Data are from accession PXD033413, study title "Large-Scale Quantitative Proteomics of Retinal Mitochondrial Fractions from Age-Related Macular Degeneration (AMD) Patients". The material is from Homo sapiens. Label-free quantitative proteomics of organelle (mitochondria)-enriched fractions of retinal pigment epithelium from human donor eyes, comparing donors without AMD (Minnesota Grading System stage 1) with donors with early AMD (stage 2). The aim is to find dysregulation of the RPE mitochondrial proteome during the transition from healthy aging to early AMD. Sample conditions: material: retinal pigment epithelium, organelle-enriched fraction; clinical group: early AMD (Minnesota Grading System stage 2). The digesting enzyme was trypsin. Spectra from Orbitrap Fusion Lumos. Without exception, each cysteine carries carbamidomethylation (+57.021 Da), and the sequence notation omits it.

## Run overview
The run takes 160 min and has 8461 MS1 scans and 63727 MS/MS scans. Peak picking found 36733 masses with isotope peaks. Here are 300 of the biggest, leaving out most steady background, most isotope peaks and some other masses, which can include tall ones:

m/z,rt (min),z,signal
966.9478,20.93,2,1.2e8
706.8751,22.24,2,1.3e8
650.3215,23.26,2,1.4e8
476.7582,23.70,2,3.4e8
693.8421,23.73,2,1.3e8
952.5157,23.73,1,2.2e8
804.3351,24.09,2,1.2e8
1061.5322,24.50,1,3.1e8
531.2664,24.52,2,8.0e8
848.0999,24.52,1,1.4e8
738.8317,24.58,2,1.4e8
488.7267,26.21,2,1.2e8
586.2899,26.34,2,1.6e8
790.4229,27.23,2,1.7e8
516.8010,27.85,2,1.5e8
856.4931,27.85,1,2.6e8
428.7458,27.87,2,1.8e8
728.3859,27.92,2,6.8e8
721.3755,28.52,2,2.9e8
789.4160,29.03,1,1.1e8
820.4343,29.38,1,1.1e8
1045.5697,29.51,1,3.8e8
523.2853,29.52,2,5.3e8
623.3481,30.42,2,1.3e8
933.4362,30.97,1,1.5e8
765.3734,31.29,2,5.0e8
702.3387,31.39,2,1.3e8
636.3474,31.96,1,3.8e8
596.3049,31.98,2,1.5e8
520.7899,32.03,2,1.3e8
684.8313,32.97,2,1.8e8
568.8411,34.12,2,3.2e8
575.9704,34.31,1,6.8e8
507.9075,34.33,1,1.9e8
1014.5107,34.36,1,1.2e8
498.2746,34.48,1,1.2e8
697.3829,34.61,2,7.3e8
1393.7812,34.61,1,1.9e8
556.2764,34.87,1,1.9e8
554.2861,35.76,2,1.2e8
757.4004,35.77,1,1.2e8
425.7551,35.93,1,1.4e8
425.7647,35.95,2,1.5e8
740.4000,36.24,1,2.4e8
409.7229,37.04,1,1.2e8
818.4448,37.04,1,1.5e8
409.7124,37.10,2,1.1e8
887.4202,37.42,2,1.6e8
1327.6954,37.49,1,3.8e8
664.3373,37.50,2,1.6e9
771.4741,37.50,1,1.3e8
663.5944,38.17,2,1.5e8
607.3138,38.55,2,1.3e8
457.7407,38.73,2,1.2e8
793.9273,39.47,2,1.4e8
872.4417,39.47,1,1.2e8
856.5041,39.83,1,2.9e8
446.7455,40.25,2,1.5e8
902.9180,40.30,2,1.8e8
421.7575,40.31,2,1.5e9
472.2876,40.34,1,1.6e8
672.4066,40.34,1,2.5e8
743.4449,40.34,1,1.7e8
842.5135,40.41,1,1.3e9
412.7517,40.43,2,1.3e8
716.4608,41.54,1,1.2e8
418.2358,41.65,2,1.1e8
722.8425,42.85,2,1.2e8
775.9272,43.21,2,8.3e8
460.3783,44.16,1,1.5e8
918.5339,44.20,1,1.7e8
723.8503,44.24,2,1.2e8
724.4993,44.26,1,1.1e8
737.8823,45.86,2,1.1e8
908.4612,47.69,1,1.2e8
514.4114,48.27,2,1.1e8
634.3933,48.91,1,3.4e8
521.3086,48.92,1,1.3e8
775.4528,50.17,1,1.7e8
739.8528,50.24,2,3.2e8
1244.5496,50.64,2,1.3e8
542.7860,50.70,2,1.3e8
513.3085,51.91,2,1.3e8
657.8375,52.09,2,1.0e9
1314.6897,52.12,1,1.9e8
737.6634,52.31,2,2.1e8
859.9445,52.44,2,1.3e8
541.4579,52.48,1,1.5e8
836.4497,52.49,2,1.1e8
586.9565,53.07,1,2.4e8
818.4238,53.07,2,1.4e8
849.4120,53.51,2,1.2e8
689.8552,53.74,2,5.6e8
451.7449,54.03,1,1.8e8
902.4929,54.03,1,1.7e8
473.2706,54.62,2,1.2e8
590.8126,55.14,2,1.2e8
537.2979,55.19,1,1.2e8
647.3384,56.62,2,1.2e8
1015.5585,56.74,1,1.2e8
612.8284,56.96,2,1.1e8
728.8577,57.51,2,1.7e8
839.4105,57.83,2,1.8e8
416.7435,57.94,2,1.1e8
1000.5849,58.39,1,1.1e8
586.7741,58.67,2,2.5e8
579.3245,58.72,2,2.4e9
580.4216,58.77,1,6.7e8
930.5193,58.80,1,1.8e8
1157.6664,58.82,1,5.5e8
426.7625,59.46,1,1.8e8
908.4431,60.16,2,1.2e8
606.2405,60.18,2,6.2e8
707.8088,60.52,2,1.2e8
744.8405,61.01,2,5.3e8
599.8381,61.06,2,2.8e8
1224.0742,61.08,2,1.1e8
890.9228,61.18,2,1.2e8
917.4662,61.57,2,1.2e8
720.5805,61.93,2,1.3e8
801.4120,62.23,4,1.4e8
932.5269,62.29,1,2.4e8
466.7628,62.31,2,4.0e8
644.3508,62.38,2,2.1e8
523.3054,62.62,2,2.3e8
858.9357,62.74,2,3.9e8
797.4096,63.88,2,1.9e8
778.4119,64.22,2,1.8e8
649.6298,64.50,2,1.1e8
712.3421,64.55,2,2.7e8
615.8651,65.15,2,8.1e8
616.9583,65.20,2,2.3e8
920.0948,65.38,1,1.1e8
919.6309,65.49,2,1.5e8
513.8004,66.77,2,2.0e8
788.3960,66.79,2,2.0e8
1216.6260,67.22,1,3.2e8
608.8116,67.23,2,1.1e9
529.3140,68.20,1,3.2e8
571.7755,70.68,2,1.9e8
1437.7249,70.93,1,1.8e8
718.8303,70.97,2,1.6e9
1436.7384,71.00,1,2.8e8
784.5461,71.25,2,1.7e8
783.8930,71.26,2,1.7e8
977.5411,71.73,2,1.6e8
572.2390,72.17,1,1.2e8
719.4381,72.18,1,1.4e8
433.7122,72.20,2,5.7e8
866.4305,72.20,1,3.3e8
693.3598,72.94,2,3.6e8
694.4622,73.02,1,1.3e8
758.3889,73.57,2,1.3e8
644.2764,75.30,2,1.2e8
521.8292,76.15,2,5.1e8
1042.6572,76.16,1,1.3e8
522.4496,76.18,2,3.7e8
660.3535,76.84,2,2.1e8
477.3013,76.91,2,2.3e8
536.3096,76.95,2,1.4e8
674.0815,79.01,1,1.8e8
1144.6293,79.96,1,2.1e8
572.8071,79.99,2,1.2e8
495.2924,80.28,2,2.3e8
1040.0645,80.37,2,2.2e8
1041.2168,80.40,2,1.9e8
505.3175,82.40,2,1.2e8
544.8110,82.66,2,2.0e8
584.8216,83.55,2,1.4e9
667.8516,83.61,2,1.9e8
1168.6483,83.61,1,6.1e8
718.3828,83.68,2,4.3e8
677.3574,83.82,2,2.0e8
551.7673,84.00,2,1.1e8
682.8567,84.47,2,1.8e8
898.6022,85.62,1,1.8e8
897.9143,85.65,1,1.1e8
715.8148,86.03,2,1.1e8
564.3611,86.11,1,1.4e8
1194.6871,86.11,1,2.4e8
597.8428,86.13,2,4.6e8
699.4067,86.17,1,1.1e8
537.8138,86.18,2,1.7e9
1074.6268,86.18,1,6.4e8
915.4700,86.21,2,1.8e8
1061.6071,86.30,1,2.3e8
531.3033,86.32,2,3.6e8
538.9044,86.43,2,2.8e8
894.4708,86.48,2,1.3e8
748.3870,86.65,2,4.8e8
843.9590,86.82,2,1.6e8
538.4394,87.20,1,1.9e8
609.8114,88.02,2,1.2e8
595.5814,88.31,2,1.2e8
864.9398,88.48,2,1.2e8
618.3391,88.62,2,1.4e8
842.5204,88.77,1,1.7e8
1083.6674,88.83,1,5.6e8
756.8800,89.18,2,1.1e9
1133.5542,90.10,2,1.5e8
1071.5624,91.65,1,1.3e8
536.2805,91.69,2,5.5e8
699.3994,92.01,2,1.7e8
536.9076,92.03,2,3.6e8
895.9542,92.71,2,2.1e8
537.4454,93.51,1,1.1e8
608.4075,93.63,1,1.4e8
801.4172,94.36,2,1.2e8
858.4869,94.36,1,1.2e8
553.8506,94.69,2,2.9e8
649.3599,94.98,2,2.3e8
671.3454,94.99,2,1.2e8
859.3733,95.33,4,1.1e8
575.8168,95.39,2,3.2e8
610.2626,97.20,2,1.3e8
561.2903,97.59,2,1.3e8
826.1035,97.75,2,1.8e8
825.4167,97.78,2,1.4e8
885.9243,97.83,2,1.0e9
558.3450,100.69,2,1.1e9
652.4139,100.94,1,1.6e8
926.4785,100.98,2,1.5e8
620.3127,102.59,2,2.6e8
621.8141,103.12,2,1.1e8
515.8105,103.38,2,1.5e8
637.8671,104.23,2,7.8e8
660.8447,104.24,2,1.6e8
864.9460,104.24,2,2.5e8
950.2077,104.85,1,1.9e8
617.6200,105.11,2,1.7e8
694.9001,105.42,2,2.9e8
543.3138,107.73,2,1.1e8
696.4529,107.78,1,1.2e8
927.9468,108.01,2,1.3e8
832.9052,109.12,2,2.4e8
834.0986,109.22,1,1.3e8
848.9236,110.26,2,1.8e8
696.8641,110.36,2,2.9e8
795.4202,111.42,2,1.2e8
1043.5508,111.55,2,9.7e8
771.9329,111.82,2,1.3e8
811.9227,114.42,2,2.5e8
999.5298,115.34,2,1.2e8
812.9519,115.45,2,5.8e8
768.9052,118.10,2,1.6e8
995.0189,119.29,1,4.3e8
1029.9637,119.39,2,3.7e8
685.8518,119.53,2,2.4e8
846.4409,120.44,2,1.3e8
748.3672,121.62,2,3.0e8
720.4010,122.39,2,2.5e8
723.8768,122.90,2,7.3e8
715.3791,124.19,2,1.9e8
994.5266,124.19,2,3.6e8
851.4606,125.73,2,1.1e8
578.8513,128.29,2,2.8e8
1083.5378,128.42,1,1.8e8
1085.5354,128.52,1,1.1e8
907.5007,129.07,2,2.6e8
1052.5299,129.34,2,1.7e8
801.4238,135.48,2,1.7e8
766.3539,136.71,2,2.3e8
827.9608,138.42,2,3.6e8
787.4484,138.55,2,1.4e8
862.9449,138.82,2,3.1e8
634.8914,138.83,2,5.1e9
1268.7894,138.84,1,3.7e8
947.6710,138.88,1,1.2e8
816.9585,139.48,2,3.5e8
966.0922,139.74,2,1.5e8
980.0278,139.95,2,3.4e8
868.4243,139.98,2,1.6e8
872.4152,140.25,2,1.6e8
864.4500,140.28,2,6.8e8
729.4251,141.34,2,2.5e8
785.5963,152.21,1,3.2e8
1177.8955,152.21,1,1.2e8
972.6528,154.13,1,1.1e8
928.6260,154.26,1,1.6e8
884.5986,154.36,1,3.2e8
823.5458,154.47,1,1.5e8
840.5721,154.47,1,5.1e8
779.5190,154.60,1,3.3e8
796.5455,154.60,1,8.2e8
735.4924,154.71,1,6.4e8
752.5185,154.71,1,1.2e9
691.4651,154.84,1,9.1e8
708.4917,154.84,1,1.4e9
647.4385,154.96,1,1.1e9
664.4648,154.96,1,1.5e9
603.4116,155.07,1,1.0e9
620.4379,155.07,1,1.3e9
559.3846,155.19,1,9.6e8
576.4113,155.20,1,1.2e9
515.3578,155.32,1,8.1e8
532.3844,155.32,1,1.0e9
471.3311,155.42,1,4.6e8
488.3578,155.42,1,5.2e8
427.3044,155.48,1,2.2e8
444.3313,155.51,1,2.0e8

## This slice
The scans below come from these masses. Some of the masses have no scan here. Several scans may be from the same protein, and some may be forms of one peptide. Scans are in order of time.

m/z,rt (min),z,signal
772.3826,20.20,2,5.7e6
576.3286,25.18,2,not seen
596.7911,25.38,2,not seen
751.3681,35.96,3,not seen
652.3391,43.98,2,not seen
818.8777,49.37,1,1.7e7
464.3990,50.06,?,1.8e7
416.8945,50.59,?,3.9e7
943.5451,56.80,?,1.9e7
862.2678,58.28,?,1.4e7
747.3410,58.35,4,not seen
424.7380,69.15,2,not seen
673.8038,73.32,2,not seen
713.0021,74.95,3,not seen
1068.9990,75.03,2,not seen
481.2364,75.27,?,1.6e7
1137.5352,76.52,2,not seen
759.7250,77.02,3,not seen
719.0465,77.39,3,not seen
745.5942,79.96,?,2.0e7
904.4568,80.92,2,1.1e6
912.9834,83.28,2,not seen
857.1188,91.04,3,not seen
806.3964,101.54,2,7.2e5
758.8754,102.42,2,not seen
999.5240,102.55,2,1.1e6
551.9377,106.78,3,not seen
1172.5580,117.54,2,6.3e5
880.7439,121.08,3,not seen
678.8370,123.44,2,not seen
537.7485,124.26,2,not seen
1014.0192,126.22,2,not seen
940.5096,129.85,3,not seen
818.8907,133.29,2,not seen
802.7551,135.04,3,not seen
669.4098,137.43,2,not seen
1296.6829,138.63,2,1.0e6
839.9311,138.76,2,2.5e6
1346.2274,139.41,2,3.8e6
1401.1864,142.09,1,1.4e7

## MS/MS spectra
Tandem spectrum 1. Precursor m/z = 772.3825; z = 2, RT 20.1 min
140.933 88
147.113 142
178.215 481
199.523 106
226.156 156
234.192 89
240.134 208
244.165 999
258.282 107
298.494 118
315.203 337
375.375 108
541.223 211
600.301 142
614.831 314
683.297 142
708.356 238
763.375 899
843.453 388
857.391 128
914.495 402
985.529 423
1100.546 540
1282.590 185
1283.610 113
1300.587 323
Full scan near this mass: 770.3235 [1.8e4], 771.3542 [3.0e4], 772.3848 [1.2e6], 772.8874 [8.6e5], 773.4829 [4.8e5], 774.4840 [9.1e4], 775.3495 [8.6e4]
Interpretation: EGEKDAAAAKEEAPK [99%]
Ions assigned: 147.11 = y1, 226.16 = y2-H2O, 244.17 = y2, 315.20 = y3, 541.22 = b5-H2O, 614.83 = y12++, 683.30 = b7-H2O, 763.38 = parent-H2O++, 843.45 = y8, 914.50 = y9, 985.53 = y10, 1100.55 = y11, 1282.59 = b13-H2O, 1300.59 = b13

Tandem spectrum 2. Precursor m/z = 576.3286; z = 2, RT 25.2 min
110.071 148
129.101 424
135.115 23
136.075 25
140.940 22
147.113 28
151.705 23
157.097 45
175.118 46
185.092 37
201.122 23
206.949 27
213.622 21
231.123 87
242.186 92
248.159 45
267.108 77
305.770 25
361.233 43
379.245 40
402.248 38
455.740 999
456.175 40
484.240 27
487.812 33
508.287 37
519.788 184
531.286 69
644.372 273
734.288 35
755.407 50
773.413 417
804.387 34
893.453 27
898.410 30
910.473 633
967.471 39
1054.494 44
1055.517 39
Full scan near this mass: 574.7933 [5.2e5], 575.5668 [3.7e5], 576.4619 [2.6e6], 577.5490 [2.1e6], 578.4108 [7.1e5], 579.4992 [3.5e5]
Interpretation: IKHELENLR [99%]
Ions assigned: 110.07 = immonium H, 175.12 = y1, 242.19 = b2, 267.11 = int HE, 361.23 = b3-H2O, 379.25 = b3, 402.25 = y3, 455.74 = y7++, 508.29 = b4, 519.79 = y8++, 531.29 = y4, 644.37 = y5, 755.41 = y6-H2O, 773.41 = y6, 893.45 = y7-NH3, 910.47 = y7

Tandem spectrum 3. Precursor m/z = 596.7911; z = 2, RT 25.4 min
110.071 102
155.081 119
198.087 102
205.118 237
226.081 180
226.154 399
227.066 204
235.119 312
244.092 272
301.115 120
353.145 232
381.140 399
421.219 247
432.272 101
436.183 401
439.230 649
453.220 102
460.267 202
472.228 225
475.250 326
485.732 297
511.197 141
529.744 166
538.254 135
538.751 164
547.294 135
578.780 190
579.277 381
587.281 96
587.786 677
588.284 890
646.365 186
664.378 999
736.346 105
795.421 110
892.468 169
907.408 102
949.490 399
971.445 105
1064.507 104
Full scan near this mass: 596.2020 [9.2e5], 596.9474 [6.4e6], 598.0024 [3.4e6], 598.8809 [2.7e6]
Interpretation: QDGPMPKPHSV [99%]
Ions assigned: 110.07 = immonium H, 155.08 = int GP, 205.12 = y2, 226.08 = b2-H2O, 226.15 = int PK, 227.07 = b2-NH3, 235.12 = int PH, 244.09 = b2, 301.12 = b3, 381.14 = b4-NH3, 421.22 = y4-H2O, 439.23 = y4, 460.27 = int PKPH, 475.25 = y9++, 485.73 = b9-H2O++, 511.20 = b5-H2O, 529.74 = b10-NH3++, 538.25 = b10++, 538.75 = b10++ M+1, 587.79 = parent-H2O++, 588.28 = parent-NH3++, 646.37 = y6-H2O, 664.38 = y6, 736.35 = b7-H2O, 795.42 = y7, 892.47 = y8, 949.49 = y9, 971.45 = b9-NH3, 1064.51 = y10

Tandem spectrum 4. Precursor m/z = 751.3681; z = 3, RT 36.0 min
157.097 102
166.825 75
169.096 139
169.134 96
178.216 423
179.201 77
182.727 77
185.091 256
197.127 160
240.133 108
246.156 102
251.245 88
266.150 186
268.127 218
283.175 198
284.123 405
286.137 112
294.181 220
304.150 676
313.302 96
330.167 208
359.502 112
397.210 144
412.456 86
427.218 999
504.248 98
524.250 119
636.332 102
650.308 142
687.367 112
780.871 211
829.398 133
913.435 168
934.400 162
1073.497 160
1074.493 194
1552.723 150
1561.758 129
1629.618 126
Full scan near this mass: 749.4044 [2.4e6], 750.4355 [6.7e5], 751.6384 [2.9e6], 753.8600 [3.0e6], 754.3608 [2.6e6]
Interpretation: GSSLPGKPTSPHNGQDPPAPPVD [60%] or something else [40%]
Ions assigned: 266.15 = int PPA, 268.13 = int PTS-H2O, 283.18 = int PGK, 286.14 = int PTS, 294.18 = int PPV, 330.17 = y3, 427.22 = y4, 780.87 = b16++, 829.40 = b17++, 913.44 = b19++

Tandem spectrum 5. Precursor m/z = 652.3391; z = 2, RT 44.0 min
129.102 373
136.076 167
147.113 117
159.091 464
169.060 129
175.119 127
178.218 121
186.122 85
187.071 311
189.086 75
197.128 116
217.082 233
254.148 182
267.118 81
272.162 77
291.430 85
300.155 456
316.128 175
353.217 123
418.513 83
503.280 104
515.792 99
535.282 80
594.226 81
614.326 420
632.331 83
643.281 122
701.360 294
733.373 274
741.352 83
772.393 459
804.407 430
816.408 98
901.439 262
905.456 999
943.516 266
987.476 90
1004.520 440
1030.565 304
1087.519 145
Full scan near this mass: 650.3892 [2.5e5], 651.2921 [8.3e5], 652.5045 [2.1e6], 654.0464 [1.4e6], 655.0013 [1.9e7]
Interpretation: EGIVTATEQEVK [99%]
Ions assigned: 129.10 = y1-H2O, 147.11 = y1, 169.06 = b2-H2O, 187.07 = b2, 272.16 = a3, 300.16 = b3, 503.28 = y4, 632.33 = y5, 733.37 = y6, 804.41 = y7, 905.46 = y8, 1004.52 = y9

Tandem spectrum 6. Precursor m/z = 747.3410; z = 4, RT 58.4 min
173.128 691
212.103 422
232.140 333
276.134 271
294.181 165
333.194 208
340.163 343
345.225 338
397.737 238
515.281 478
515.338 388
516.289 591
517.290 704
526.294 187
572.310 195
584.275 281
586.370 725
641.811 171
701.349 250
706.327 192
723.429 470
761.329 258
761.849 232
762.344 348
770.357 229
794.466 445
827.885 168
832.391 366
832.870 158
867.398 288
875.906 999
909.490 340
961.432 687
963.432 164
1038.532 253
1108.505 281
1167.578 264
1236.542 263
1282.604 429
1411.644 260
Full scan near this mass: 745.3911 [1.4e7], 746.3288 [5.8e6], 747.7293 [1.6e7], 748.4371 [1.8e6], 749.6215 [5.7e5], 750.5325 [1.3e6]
Interpretation: SLNKEEMEFQPNQEDEEDAHAGIIGR [99%]
Ions assigned: 173.13 = a2, 212.10 = int PN, 232.14 = y2, 276.13 = int FQ, 340.16 = int QPN, 345.23 = y3, 397.74 = y8++, 515.34 = y5, 572.31 = b5, 584.28 = y16+++, 586.37 = y6, 641.81 = y12++, 701.35 = b6, 706.33 = y13++, 723.43 = y7, 761.85 = y14-NH3++, 762.34 = y14-NH3++ M+1, 770.36 = y14++, 794.47 = y8, 832.39 = b7, 867.40 = y16-NH3++, 875.91 = y16++, 909.49 = y9, 961.43 = b8, 1038.53 = y10, 1108.51 = b9, 1167.58 = y11, 1282.60 = y12, 1411.64 = y13

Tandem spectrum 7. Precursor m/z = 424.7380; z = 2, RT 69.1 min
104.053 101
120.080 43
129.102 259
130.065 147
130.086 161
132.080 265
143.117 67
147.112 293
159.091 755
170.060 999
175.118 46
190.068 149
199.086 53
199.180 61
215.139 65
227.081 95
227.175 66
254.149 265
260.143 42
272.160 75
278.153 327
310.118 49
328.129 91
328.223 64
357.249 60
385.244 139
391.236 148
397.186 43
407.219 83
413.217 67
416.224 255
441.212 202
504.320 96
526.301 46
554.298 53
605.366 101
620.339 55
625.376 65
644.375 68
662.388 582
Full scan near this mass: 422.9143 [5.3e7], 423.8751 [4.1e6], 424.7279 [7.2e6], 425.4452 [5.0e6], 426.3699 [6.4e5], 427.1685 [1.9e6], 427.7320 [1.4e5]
Interpretation: WGTLLMK [99%]
Ions assigned: 104.05 = immonium M, 129.10 = y1-H2O, 130.09 = y1-NH3, 147.11 = y1, 159.09 = immonium W, 199.18 = int LL-CO, 215.14 = int TL, 227.18 = int LL, 254.15 = int GTL-H2O, 260.14 = y2-H2O, 272.16 = int GTL, 278.15 = y2, 328.22 = int TLL, 385.24 = int GTLL, 391.24 = y3, 416.22 = parent-NH3++, 504.32 = y4, 605.37 = y5, 644.38 = y6-H2O, 662.39 = y6

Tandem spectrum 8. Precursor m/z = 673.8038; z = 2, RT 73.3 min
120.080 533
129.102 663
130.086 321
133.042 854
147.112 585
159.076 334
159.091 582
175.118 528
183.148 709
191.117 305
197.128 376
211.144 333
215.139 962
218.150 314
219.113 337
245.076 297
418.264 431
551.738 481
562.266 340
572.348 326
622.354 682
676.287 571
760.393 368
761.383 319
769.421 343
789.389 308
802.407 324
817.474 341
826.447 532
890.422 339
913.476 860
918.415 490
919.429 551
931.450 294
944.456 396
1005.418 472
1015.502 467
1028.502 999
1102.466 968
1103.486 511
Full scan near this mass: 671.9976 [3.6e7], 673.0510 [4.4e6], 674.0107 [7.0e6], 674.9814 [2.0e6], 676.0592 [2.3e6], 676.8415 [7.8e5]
Interpretation: TGCDSGFGFSLAK [99%]
Ions assigned: 120.08 = immonium F, 129.10 = y1-H2O, 130.09 = y1-NH3, 133.04 = immonium C(cam), 147.11 = y1, 159.08 = b2, 218.15 = y2, 418.26 = y4, 622.35 = y6, 769.42 = y7, 826.45 = y8, 913.48 = y9, 1028.50 = y10

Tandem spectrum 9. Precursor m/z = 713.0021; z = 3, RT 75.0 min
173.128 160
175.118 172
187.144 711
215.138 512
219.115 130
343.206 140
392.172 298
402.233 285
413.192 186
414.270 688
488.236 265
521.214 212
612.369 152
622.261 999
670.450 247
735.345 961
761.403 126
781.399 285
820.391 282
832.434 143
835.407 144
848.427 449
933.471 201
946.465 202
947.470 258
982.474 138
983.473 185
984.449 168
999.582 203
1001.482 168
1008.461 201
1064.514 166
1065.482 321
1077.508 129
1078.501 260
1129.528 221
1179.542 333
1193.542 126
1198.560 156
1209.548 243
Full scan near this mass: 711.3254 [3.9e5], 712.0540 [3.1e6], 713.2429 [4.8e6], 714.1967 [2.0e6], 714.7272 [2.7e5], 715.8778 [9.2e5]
Interpretation: QFHPTGIYGAGCLITEGCR [99%]
Ions assigned: 175.12 = y1, 187.14 = int IT-CO, 215.14 = int IT, 392.17 = y3, 413.19 = b3, 521.21 = y4, 622.26 = y5, 735.35 = y6, 781.40 = b7, 848.43 = y7, 983.47 = b9-H2O, 984.45 = b9-NH3, 1001.48 = b9, 1008.46 = y8, 1065.48 = y9, 1129.53 = b11, 1193.54 = y11

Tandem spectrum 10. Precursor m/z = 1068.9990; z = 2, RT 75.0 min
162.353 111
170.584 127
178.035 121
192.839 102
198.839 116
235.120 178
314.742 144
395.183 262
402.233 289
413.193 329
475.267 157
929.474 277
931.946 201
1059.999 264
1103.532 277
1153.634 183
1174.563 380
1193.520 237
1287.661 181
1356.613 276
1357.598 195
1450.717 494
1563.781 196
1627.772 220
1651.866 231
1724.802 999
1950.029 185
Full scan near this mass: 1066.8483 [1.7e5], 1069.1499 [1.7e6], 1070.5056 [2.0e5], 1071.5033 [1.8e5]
Interpretation: QFHPTGIYGAGCLITEGCR [60%] or something else [40%]
Ions assigned: 395.18 = b3-H2O, 413.19 = b3, 1060.00 = parent-H2O++, 1193.52 = y11, 1356.61 = y12, 1627.77 = y15, 1724.80 = y16

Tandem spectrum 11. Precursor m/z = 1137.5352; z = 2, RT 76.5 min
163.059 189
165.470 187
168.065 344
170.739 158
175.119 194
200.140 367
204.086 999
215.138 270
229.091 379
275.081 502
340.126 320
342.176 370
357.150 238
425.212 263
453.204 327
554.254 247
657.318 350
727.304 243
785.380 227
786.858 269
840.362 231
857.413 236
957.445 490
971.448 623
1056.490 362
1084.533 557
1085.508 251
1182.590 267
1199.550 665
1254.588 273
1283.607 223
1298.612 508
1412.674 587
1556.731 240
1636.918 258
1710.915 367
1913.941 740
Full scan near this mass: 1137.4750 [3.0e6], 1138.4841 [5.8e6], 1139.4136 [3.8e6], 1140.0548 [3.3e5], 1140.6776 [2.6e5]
Interpretation: LEGGKGDQADLDVNCLQNNLT [90%]
Ions assigned: 215.14 = a2, 342.18 = int NNL, 357.15 = int QNN, 657.32 = b7, 785.38 = b8, 786.86 = b15++, 971.45 = b10, 1084.53 = b11, 1199.55 = b12, 1298.61 = b13, 1412.67 = b14

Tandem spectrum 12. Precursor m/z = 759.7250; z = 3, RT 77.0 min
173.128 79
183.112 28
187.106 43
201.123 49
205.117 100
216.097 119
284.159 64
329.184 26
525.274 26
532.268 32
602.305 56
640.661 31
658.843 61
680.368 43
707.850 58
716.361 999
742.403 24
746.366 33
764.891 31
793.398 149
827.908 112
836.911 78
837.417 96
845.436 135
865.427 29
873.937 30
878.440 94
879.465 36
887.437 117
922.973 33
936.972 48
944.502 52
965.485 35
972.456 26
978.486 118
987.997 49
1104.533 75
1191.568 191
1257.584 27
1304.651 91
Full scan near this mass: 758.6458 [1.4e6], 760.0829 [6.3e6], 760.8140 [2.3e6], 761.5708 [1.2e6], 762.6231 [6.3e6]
Interpretation: RYCVRPNSGIIDPGSTVTVSV [90%]
Ions assigned: 173.13 = int TV-CO, 183.11 = int TV-H2O, 187.11 = y2-H2O, 201.12 = int TV, 205.12 = y2, 602.31 = b10++, 658.84 = b11++, 707.85 = b12-NH3++, 716.36 = b12++, 764.89 = b13++, 793.40 = b14++, 827.91 = b15-H2O++, 836.91 = b15++, 837.42 = b15++ M+1, 878.44 = b16-H2O++, 887.44 = b16++, 936.97 = b17++, 978.49 = b18-H2O++

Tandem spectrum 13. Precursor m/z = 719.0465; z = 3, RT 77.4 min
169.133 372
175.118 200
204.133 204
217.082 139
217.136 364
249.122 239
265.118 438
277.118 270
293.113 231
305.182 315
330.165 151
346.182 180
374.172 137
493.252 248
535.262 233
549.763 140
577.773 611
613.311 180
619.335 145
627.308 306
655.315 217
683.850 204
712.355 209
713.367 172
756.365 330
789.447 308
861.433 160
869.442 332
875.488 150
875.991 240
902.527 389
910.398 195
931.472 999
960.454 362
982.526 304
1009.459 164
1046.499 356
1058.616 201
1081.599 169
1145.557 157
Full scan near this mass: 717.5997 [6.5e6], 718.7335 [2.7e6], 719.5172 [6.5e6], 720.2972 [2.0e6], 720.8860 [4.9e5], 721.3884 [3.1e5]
Interpretation: FEEPRPGFHGVLGINSITGK [99%]
Ions assigned: 204.13 = y2, 249.12 = a2, 277.12 = b2, 305.18 = y3, 330.17 = b5++, 577.77 = b10++, 619.34 = y6, 627.31 = b11++, 683.85 = b12++, 712.36 = b13++, 713.37 = parent-NH3+++, 756.37 = b6, 789.45 = y8, 869.44 = b16++, 875.49 = y17++, 875.99 = y17++ M+1, 902.53 = y9, 960.45 = b8, 1058.62 = y11
Looks chimeric with: LMETQEEDVVLLTAGEHNK (3+), giving 374.17 = b3, 655.32 = y6, 982.53 = y9, 1081.60 = y10

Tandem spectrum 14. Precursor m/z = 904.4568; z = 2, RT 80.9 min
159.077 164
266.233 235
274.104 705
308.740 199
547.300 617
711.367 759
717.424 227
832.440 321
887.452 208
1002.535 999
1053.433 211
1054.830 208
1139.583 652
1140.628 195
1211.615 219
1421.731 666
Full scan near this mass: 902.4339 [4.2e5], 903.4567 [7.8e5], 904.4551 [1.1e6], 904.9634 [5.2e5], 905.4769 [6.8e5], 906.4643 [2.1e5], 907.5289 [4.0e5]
Interpretation: SADLPNAHGLAVDWVSR [90%]
Ions assigned: 159.08 = b2, 274.10 = b3, 547.30 = y4, 711.37 = y13++, 1002.54 = y9, 1421.73 = y13

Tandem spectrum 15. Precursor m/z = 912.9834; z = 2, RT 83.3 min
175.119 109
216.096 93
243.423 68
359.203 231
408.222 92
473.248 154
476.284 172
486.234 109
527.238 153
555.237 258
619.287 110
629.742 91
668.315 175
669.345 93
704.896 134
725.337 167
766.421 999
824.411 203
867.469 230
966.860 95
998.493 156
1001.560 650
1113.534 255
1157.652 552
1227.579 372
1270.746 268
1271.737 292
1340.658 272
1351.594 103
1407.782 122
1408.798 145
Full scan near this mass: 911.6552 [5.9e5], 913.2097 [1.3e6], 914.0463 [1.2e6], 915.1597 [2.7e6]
Interpretation: TNMAHLGVPIVTDSTLR [99%]
Ions assigned: 175.12 = y1, 216.10 = b2, 476.28 = y4, 527.24 = a5, 555.24 = b5, 668.32 = b6, 725.34 = b7, 824.41 = b8, 1001.56 = y9, 1157.65 = y11, 1270.75 = y12, 1407.78 = y13

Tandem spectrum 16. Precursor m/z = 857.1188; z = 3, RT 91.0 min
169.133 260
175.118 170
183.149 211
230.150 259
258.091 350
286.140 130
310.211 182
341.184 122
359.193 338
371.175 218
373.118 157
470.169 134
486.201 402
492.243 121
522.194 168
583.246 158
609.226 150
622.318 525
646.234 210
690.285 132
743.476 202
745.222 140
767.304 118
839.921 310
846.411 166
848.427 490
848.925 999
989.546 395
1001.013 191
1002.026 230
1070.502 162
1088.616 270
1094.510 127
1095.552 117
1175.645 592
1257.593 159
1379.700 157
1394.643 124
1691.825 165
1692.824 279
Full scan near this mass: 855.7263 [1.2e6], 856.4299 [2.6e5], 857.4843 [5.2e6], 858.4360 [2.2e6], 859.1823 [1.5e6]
Interpretation: TKEPIPVLPTVHYNMGGIPTNYK [90%]
Ions assigned: 230.15 = b2, 310.21 = int IPV, 341.18 = b3-H2O, 359.19 = b3, 622.32 = y5, 846.41 = y15++, 1001.01 = y18++, 1094.51 = y10, 1257.59 = y11, 1394.64 = y12, 1691.83 = y15, 1692.82 = y15 M+1

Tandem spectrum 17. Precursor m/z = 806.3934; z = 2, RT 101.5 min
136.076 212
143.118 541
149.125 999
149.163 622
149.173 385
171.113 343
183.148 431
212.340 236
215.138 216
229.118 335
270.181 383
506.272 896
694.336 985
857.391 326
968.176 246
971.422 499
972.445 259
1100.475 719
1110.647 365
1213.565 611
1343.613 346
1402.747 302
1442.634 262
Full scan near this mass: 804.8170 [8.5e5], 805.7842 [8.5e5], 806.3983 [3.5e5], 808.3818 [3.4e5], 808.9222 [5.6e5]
Interpretation: AVVELENYGMPFSR [99%]
Ions assigned: 136.08 = immonium Y, 143.12 = a2, 171.11 = b2, 229.12 = int VE, 270.18 = b3, 506.27 = y4, 694.34 = y6, 857.39 = y7, 971.42 = y8, 1100.48 = y9, 1213.57 = y10

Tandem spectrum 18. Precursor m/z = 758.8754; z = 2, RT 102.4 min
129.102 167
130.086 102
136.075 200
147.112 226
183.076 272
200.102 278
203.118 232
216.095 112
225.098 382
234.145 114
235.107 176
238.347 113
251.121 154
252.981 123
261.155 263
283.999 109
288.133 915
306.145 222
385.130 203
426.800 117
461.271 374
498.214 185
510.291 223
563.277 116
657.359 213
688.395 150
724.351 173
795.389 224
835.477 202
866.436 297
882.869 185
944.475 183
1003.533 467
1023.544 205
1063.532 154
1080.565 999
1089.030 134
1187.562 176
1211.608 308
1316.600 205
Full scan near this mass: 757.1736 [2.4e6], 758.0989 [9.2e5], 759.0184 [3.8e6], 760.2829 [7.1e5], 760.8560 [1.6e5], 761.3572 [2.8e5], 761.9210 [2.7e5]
Interpretation: ASFMGSTFNISLNK [99%]
Ions assigned: 129.10 = y1-H2O, 130.09 = y1-NH3, 147.11 = y1, 235.11 = int SF, 261.16 = y2, 288.13 = b3-H2O, 306.15 = b3, 461.27 = y4, 688.40 = y6, 1023.54 = y9, 1063.53 = y10-NH3, 1080.57 = y10, 1211.61 = y11

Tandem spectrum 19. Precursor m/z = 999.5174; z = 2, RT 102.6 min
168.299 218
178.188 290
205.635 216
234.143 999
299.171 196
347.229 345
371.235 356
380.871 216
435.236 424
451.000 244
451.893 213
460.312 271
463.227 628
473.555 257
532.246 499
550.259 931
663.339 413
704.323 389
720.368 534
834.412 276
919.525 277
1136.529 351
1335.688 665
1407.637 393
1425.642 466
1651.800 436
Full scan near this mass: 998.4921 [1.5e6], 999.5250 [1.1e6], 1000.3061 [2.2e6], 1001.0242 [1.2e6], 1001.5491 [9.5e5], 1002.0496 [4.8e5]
Interpretation: no confident match

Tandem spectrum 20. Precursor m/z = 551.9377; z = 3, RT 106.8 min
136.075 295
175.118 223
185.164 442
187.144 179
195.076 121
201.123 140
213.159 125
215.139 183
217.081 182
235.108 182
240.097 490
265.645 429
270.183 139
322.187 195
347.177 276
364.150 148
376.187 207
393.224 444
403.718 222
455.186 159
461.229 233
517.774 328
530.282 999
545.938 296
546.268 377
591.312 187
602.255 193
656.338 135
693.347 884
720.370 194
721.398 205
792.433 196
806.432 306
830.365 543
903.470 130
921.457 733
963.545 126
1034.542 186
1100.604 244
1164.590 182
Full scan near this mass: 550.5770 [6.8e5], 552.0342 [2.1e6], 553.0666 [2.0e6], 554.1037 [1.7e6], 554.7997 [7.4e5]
Interpretation: QQTDFLDIYHAFR [99%]
Ions assigned: 136.08 = immonium Y, 175.12 = y1, 217.08 = int TD, 240.10 = b2-NH3, 265.65 = y4++, 322.19 = y2, 347.18 = y5++, 364.15 = int TDF, 376.19 = int DFL, 393.22 = y3, 403.72 = y6++, 455.19 = b4-H2O, 461.23 = y7++, 517.77 = y8++, 530.28 = y4, 545.94 = parent-H2O+++, 546.27 = parent-NH3+++, 591.31 = y9++, 602.26 = b5-H2O, 693.35 = y5, 806.43 = y6, 830.37 = b7-H2O, 921.46 = y7, 1034.54 = y8, 1164.59 = y9-NH3

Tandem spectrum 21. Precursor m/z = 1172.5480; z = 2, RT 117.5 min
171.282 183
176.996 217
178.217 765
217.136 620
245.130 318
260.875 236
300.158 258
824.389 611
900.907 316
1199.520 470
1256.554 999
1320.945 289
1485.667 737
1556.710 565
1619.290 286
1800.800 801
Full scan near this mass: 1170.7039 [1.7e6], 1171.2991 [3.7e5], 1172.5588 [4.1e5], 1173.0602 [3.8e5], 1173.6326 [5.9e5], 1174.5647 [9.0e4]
Interpretation: MILGEPFATQGPYDFGSGETAR [90%]
Ions assigned: 217.14 = a2, 245.13 = b2, 824.39 = y8, 900.91 = y17++, 1199.52 = y11, 1256.55 = y12, 1485.67 = y14, 1556.71 = y15, 1800.80 = y17

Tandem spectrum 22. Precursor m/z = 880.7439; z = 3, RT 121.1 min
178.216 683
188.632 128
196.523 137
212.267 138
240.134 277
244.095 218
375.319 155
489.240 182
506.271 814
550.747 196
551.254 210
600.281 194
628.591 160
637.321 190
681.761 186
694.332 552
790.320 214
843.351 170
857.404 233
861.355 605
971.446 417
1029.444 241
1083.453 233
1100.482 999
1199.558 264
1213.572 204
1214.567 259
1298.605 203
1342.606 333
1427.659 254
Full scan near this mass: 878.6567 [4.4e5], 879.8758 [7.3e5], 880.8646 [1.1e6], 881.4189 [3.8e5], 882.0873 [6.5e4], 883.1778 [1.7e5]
Compared with scan 17, this peptide measures about 1028.44 Da heavier. Shared peaks include that scan's y4, y6, y7 and y10. Moved by the same mass: scan 17's b2 to 1199.56 (b11 here), b3 to 1298.61 (b12 here).
Interpretation: HYMTEQAPAAVVELENYGMPFSR [99%]
Ions assigned: 240.13 = int APA, 244.10 = int EN, 489.24 = y4-NH3, 506.27 = y4, 550.75 = b10++, 551.25 = b10++ M+1, 600.28 = b11++, 637.32 = y5, 694.33 = y6, 790.32 = b6, 843.35 = b7-H2O, 857.40 = y7, 861.36 = b7, 971.45 = y8, 1029.44 = b9, 1083.45 = b10-NH3, 1100.48 = b10, 1199.56 = b11, 1213.57 = y10, 1214.57 = y10 M+1, 1298.61 = b12, 1342.61 = y11, 1427.66 = b13

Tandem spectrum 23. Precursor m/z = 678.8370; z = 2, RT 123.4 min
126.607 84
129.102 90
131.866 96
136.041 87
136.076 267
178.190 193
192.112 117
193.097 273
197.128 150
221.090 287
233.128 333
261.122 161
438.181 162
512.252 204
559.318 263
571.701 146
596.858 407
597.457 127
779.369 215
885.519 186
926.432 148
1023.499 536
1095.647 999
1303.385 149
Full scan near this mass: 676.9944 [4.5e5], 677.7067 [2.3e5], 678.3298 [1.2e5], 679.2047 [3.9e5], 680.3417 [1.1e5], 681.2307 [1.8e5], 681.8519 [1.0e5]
Interpretation: GYLPFVEICMK [99%]
Ions assigned: 129.10 = y1-H2O, 136.08 = immonium Y, 193.10 = a2, 221.09 = b2, 261.12 = y2-NH3, 438.18 = y3, 512.25 = y8++, 779.37 = y6, 926.43 = y7, 1023.50 = y8

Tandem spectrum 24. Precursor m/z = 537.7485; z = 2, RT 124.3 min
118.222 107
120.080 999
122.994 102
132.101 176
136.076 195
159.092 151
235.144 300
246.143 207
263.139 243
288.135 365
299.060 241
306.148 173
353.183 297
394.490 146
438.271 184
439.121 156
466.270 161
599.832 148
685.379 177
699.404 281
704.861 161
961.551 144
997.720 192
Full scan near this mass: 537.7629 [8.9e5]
Interpretation: ASFMGSTFNI [65%] or something else [35%]
Ions assigned: 120.08 = immonium F, 132.10 = y1, 246.14 = y2, 288.14 = b3-H2O, 306.15 = b3

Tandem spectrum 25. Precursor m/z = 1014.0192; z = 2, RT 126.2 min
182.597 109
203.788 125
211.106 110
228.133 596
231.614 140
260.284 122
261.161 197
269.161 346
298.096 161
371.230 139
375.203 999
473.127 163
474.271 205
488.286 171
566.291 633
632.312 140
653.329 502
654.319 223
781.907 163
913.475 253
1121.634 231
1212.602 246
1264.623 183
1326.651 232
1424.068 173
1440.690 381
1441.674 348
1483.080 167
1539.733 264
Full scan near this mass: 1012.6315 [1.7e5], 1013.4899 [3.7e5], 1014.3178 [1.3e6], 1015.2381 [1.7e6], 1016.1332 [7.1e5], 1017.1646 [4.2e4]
Interpretation: INFLVNNGGGQFLSPAEHI [99%]
Ions assigned: 211.11 = b2-NH3, 228.13 = b2, 261.16 = int FL, 269.16 = y2, 375.20 = b3, 474.27 = int NFLV, 488.29 = b4, 566.29 = y5, 653.33 = y6, 913.48 = y8, 1212.60 = y12, 1326.65 = y13, 1440.69 = y14, 1539.73 = y15

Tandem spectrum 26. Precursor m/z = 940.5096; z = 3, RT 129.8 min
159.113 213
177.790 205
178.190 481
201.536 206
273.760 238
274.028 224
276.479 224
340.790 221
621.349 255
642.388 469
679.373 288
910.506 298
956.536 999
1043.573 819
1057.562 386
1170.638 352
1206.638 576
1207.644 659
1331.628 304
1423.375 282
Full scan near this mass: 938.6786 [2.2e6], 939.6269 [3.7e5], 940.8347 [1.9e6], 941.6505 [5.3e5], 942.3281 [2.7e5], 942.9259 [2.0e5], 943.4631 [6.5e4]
Interpretation: KVSVVEPGNFIAATSLYSPESIQAIAK [90%]
Ions assigned: 621.35 = b12++, 642.39 = b6, 910.51 = b9, 956.54 = y9, 1043.57 = y10, 1057.56 = b10, 1170.64 = b11, 1206.64 = y11, 1207.64 = y11 M+1

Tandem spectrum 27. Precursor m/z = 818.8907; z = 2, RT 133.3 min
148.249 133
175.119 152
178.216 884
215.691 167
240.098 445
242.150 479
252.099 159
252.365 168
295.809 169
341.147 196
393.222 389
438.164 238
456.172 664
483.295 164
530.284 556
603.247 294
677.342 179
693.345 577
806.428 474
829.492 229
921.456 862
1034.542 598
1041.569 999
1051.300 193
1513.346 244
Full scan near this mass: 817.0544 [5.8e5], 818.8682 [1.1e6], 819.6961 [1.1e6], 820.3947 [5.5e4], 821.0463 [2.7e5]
Against scan 20, the neutral mass is about 17.02 Da lighter. The peaks in common include that scan's y1, y3, y4, y5, y6, y7 and y8.
Interpretation: (pyro)-QQTDFLDIYHAFR [99%]
Ions assigned: 175.12 = y1, 240.10 = b2, 341.15 = b3, 393.22 = y3, 438.16 = b4-H2O, 456.17 = b4, 530.28 = y4, 603.25 = b5, 693.35 = y5, 806.43 = y6, 921.46 = y7, 1034.54 = y8

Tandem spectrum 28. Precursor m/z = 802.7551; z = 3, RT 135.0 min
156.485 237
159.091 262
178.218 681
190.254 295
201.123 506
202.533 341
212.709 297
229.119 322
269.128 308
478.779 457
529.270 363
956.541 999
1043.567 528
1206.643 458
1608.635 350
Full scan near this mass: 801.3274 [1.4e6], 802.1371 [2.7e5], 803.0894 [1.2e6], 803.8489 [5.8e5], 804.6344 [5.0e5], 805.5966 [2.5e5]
Against scan 26, this peptide measures about 413.26 Da lighter. Shared peaks include scan 26's y9, y10 and y11. Shifted by that mass: scan 26's b6 to 229.12 (b2 here).
Interpretation: VEPGNFIAATSLYSPESIQAIAK [60%] or something else [40%]
Ions assigned: 201.12 = a2, 229.12 = b2, 478.78 = y9++, 956.54 = y9, 1043.57 = y10, 1206.64 = y11

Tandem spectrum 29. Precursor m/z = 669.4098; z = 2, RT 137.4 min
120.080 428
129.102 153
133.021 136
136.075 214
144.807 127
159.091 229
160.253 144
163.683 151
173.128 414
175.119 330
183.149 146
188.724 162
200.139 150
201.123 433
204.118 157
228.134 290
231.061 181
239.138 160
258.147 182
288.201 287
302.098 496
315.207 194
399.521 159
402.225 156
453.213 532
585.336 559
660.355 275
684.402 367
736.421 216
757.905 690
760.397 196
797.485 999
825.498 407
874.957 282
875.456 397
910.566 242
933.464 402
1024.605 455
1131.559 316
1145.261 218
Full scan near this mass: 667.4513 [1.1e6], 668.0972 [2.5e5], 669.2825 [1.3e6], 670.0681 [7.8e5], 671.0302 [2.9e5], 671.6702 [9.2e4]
Interpretation: SIINIIVPLAER [99%]
Ions assigned: 173.13 = a2, 175.12 = y1, 201.12 = b2, 585.34 = y5, 684.40 = y6, 797.49 = y7, 910.57 = y8, 1024.61 = y9

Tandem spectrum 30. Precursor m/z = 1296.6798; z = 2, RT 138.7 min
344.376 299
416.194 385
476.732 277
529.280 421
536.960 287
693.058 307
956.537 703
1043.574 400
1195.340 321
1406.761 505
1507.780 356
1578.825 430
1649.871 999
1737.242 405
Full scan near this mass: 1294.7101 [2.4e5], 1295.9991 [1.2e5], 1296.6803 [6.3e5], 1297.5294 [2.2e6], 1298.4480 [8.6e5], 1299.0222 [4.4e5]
Interpretation: SVVEPGNFIAATSLYSPESIQAIAK [90%]
Ions assigned: 416.19 = int PGNF, 956.54 = y9, 1043.57 = y10, 1406.76 = y13, 1507.78 = y14, 1578.83 = y15, 1649.87 = y16

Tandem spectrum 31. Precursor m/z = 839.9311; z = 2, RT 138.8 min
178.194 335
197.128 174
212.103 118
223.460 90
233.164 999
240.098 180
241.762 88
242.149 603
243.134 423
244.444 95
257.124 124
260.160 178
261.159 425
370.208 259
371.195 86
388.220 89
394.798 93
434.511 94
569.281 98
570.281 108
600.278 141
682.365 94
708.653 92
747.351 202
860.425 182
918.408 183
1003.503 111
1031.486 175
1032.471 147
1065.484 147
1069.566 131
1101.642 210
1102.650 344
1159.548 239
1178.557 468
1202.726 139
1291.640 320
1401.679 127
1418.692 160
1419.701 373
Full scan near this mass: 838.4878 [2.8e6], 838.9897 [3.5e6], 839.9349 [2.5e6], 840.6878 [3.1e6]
Interpretation: IFFSDIHFGNIQQI [90%]
Ions assigned: 233.16 = a2, 242.15 = y2-H2O, 243.13 = y2-NH3, 257.12 = int QQ, 260.16 = y2, 261.16 = b2, 370.21 = y3-H2O, 371.20 = y3-NH3, 388.22 = y3, 860.43 = b7, 1069.57 = y9, 1178.56 = b10, 1291.64 = b11, 1401.68 = b12-H2O, 1418.69 = y12, 1419.70 = b12

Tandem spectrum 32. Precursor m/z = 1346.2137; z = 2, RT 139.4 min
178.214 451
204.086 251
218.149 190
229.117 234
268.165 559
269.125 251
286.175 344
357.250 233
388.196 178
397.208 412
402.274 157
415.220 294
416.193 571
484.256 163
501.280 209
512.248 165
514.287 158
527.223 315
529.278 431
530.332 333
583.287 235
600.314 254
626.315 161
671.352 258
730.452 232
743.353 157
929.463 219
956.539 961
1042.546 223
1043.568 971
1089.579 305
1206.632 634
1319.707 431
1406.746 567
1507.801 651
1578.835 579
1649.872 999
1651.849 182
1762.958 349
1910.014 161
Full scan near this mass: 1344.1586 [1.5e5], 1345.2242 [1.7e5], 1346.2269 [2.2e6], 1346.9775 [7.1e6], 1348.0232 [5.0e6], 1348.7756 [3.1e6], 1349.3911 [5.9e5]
Against scan 30, this peptide measures about 99.07 Da heavier. Recurring here: that scan's y9, y10, y13, y14, y15 and y16.
Interpretation: VSVVEPGNFIAATSLYSPESIQAIAK [98%]
Ions assigned: 218.15 = y2, 229.12 = int VE, 268.17 = b3-H2O, 269.13 = int PGN, 286.18 = b3, 402.27 = y4, 415.22 = int SVVE, 416.19 = int PGNF, 514.29 = b5, 529.28 = int PGNFI, 530.33 = y5, 600.31 = int PGNFIA, 626.32 = int PESIQA, 730.45 = y7, 929.46 = b9, 956.54 = y9, 1042.55 = b10, 1043.57 = y10, 1089.58 = y21++, 1206.63 = y11, 1319.71 = y12, 1406.75 = y13, 1507.80 = y14, 1578.84 = y15, 1649.87 = y16, 1762.96 = y17, 1910.01 = y18

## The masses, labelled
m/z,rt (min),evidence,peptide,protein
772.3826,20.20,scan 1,EGEKDAAAAKEEAPK,BASP1
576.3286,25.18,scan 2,IKHELENLR,ANO10
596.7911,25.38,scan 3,QDGPMPKPHSV,VAPA
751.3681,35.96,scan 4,GSSLPGKPTSPHNGQDPPAPPVD (uncertain),"SMIM14, if the peptide is right"
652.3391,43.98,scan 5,EGIVTATEQEVK,TRAP1
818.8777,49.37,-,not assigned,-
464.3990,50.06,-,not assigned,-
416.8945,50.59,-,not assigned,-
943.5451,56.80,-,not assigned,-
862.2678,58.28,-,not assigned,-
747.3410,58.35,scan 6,SLNKEEMEFQPNQEDEEDAHAGIIGR,BEST1
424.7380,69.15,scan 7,WGTLLMK,ANO10
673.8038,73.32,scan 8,TGCDSGFGFSLAK,BDH1
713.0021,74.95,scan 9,QFHPTGIYGAGCLITEGCR,SDHA
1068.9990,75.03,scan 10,QFHPTGIYGAGCLITEGCR (uncertain),"SDHA, if the peptide is right"
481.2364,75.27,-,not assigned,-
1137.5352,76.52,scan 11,LEGGKGDQADLDVNCLQNNLT,CSPG5
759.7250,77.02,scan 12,RYCVRPNSGIIDPGSTVTVSV,VAPA
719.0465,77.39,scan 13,FEEPRPGFHGVLGINSITGK,ANO10
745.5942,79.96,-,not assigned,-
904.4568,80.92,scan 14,SADLPNAHGLAVDWVSR,LRP1
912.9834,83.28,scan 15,TNMAHLGVPIVTDSTLR,STXBP1
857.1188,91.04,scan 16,TKEPIPVLPTVHYNMGGIPTNYK,SDHA
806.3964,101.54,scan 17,AVVELENYGMPFSR,SDHA
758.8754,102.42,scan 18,ASFMGSTFNISLNK,BEST1
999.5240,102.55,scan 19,not assigned,-
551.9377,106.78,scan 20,QQTDFLDIYHAFR,LETMD1
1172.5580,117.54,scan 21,MILGEPFATQGPYDFGSGETAR,COQ8B
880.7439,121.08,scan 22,HYMTEQAPAAVVELENYGMPFSR,SDHA
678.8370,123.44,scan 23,GYLPFVEICMK,VPS16
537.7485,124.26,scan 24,ASFMGSTFNI (uncertain),"BEST1, if the peptide is right"
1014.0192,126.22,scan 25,INFLVNNGGGQFLSPAEHI,PECR
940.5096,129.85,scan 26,KVSVVEPGNFIAATSLYSPESIQAIAK,BDH1
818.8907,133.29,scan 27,(pyro)-QQTDFLDIYHAFR,LETMD1
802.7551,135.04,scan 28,VEPGNFIAATSLYSPESIQAIAK (uncertain),"BDH1, if the peptide is right"
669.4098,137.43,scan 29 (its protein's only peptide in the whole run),SIINIIVPLAER,CSGALNACT2 (rests on one peptide)
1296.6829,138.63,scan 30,SVVEPGNFIAATSLYSPESIQAIAK,BDH1
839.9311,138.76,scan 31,IFFSDIHFGNIQQI,LRP1
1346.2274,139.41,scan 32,VSVVEPGNFIAATSLYSPESIQAIAK,BDH1
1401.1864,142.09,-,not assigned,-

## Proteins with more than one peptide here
- Scans 2, 7 and 13: 3 peptides of Anoctamin-10 (ANO10, Q9NW15). These scans cover residues 128-136, 272-278 and 281-300 of its 660 residues.
- Scans 3 and 12: 2 peptides of Vesicle-associated membrane protein-associated protein A (VAPA, Q9P0L0). These scans cover residues 58-78 and 155-165 of its 249 residues.
- Scans 6 and 18: 2 peptides of Bestrophin-1 (BEST1, O76090). These scans cover residues 357-392 of its 585 residues. Scan 24 may belong here too.
- Scans 8, 26, 30 and 32: 4 peptides of D-beta-hydroxybutyrate dehydrogenase, mitochondrial (BDH1, Q02338). These scans cover residues 61-73 and 232-258 of its 343 residues. Scan 28 may belong here too.
- Scans 9, 16, 17 and 22: 4 peptides of Succinate dehydrogenase [ubiquinone] flavoprotein subunit, mitochondrial (SDHA, P31040). These scans cover residues 140-162, 294-312 and 396-418 of its 664 residues. Scan 10 may belong here too.
- Scans 14 and 31: 2 peptides of Prolow-density lipoprotein receptor-related protein 1 (LRP1, Q07954). These scans cover residues 1654-1670 and 2255-2268 of its 4544 residues.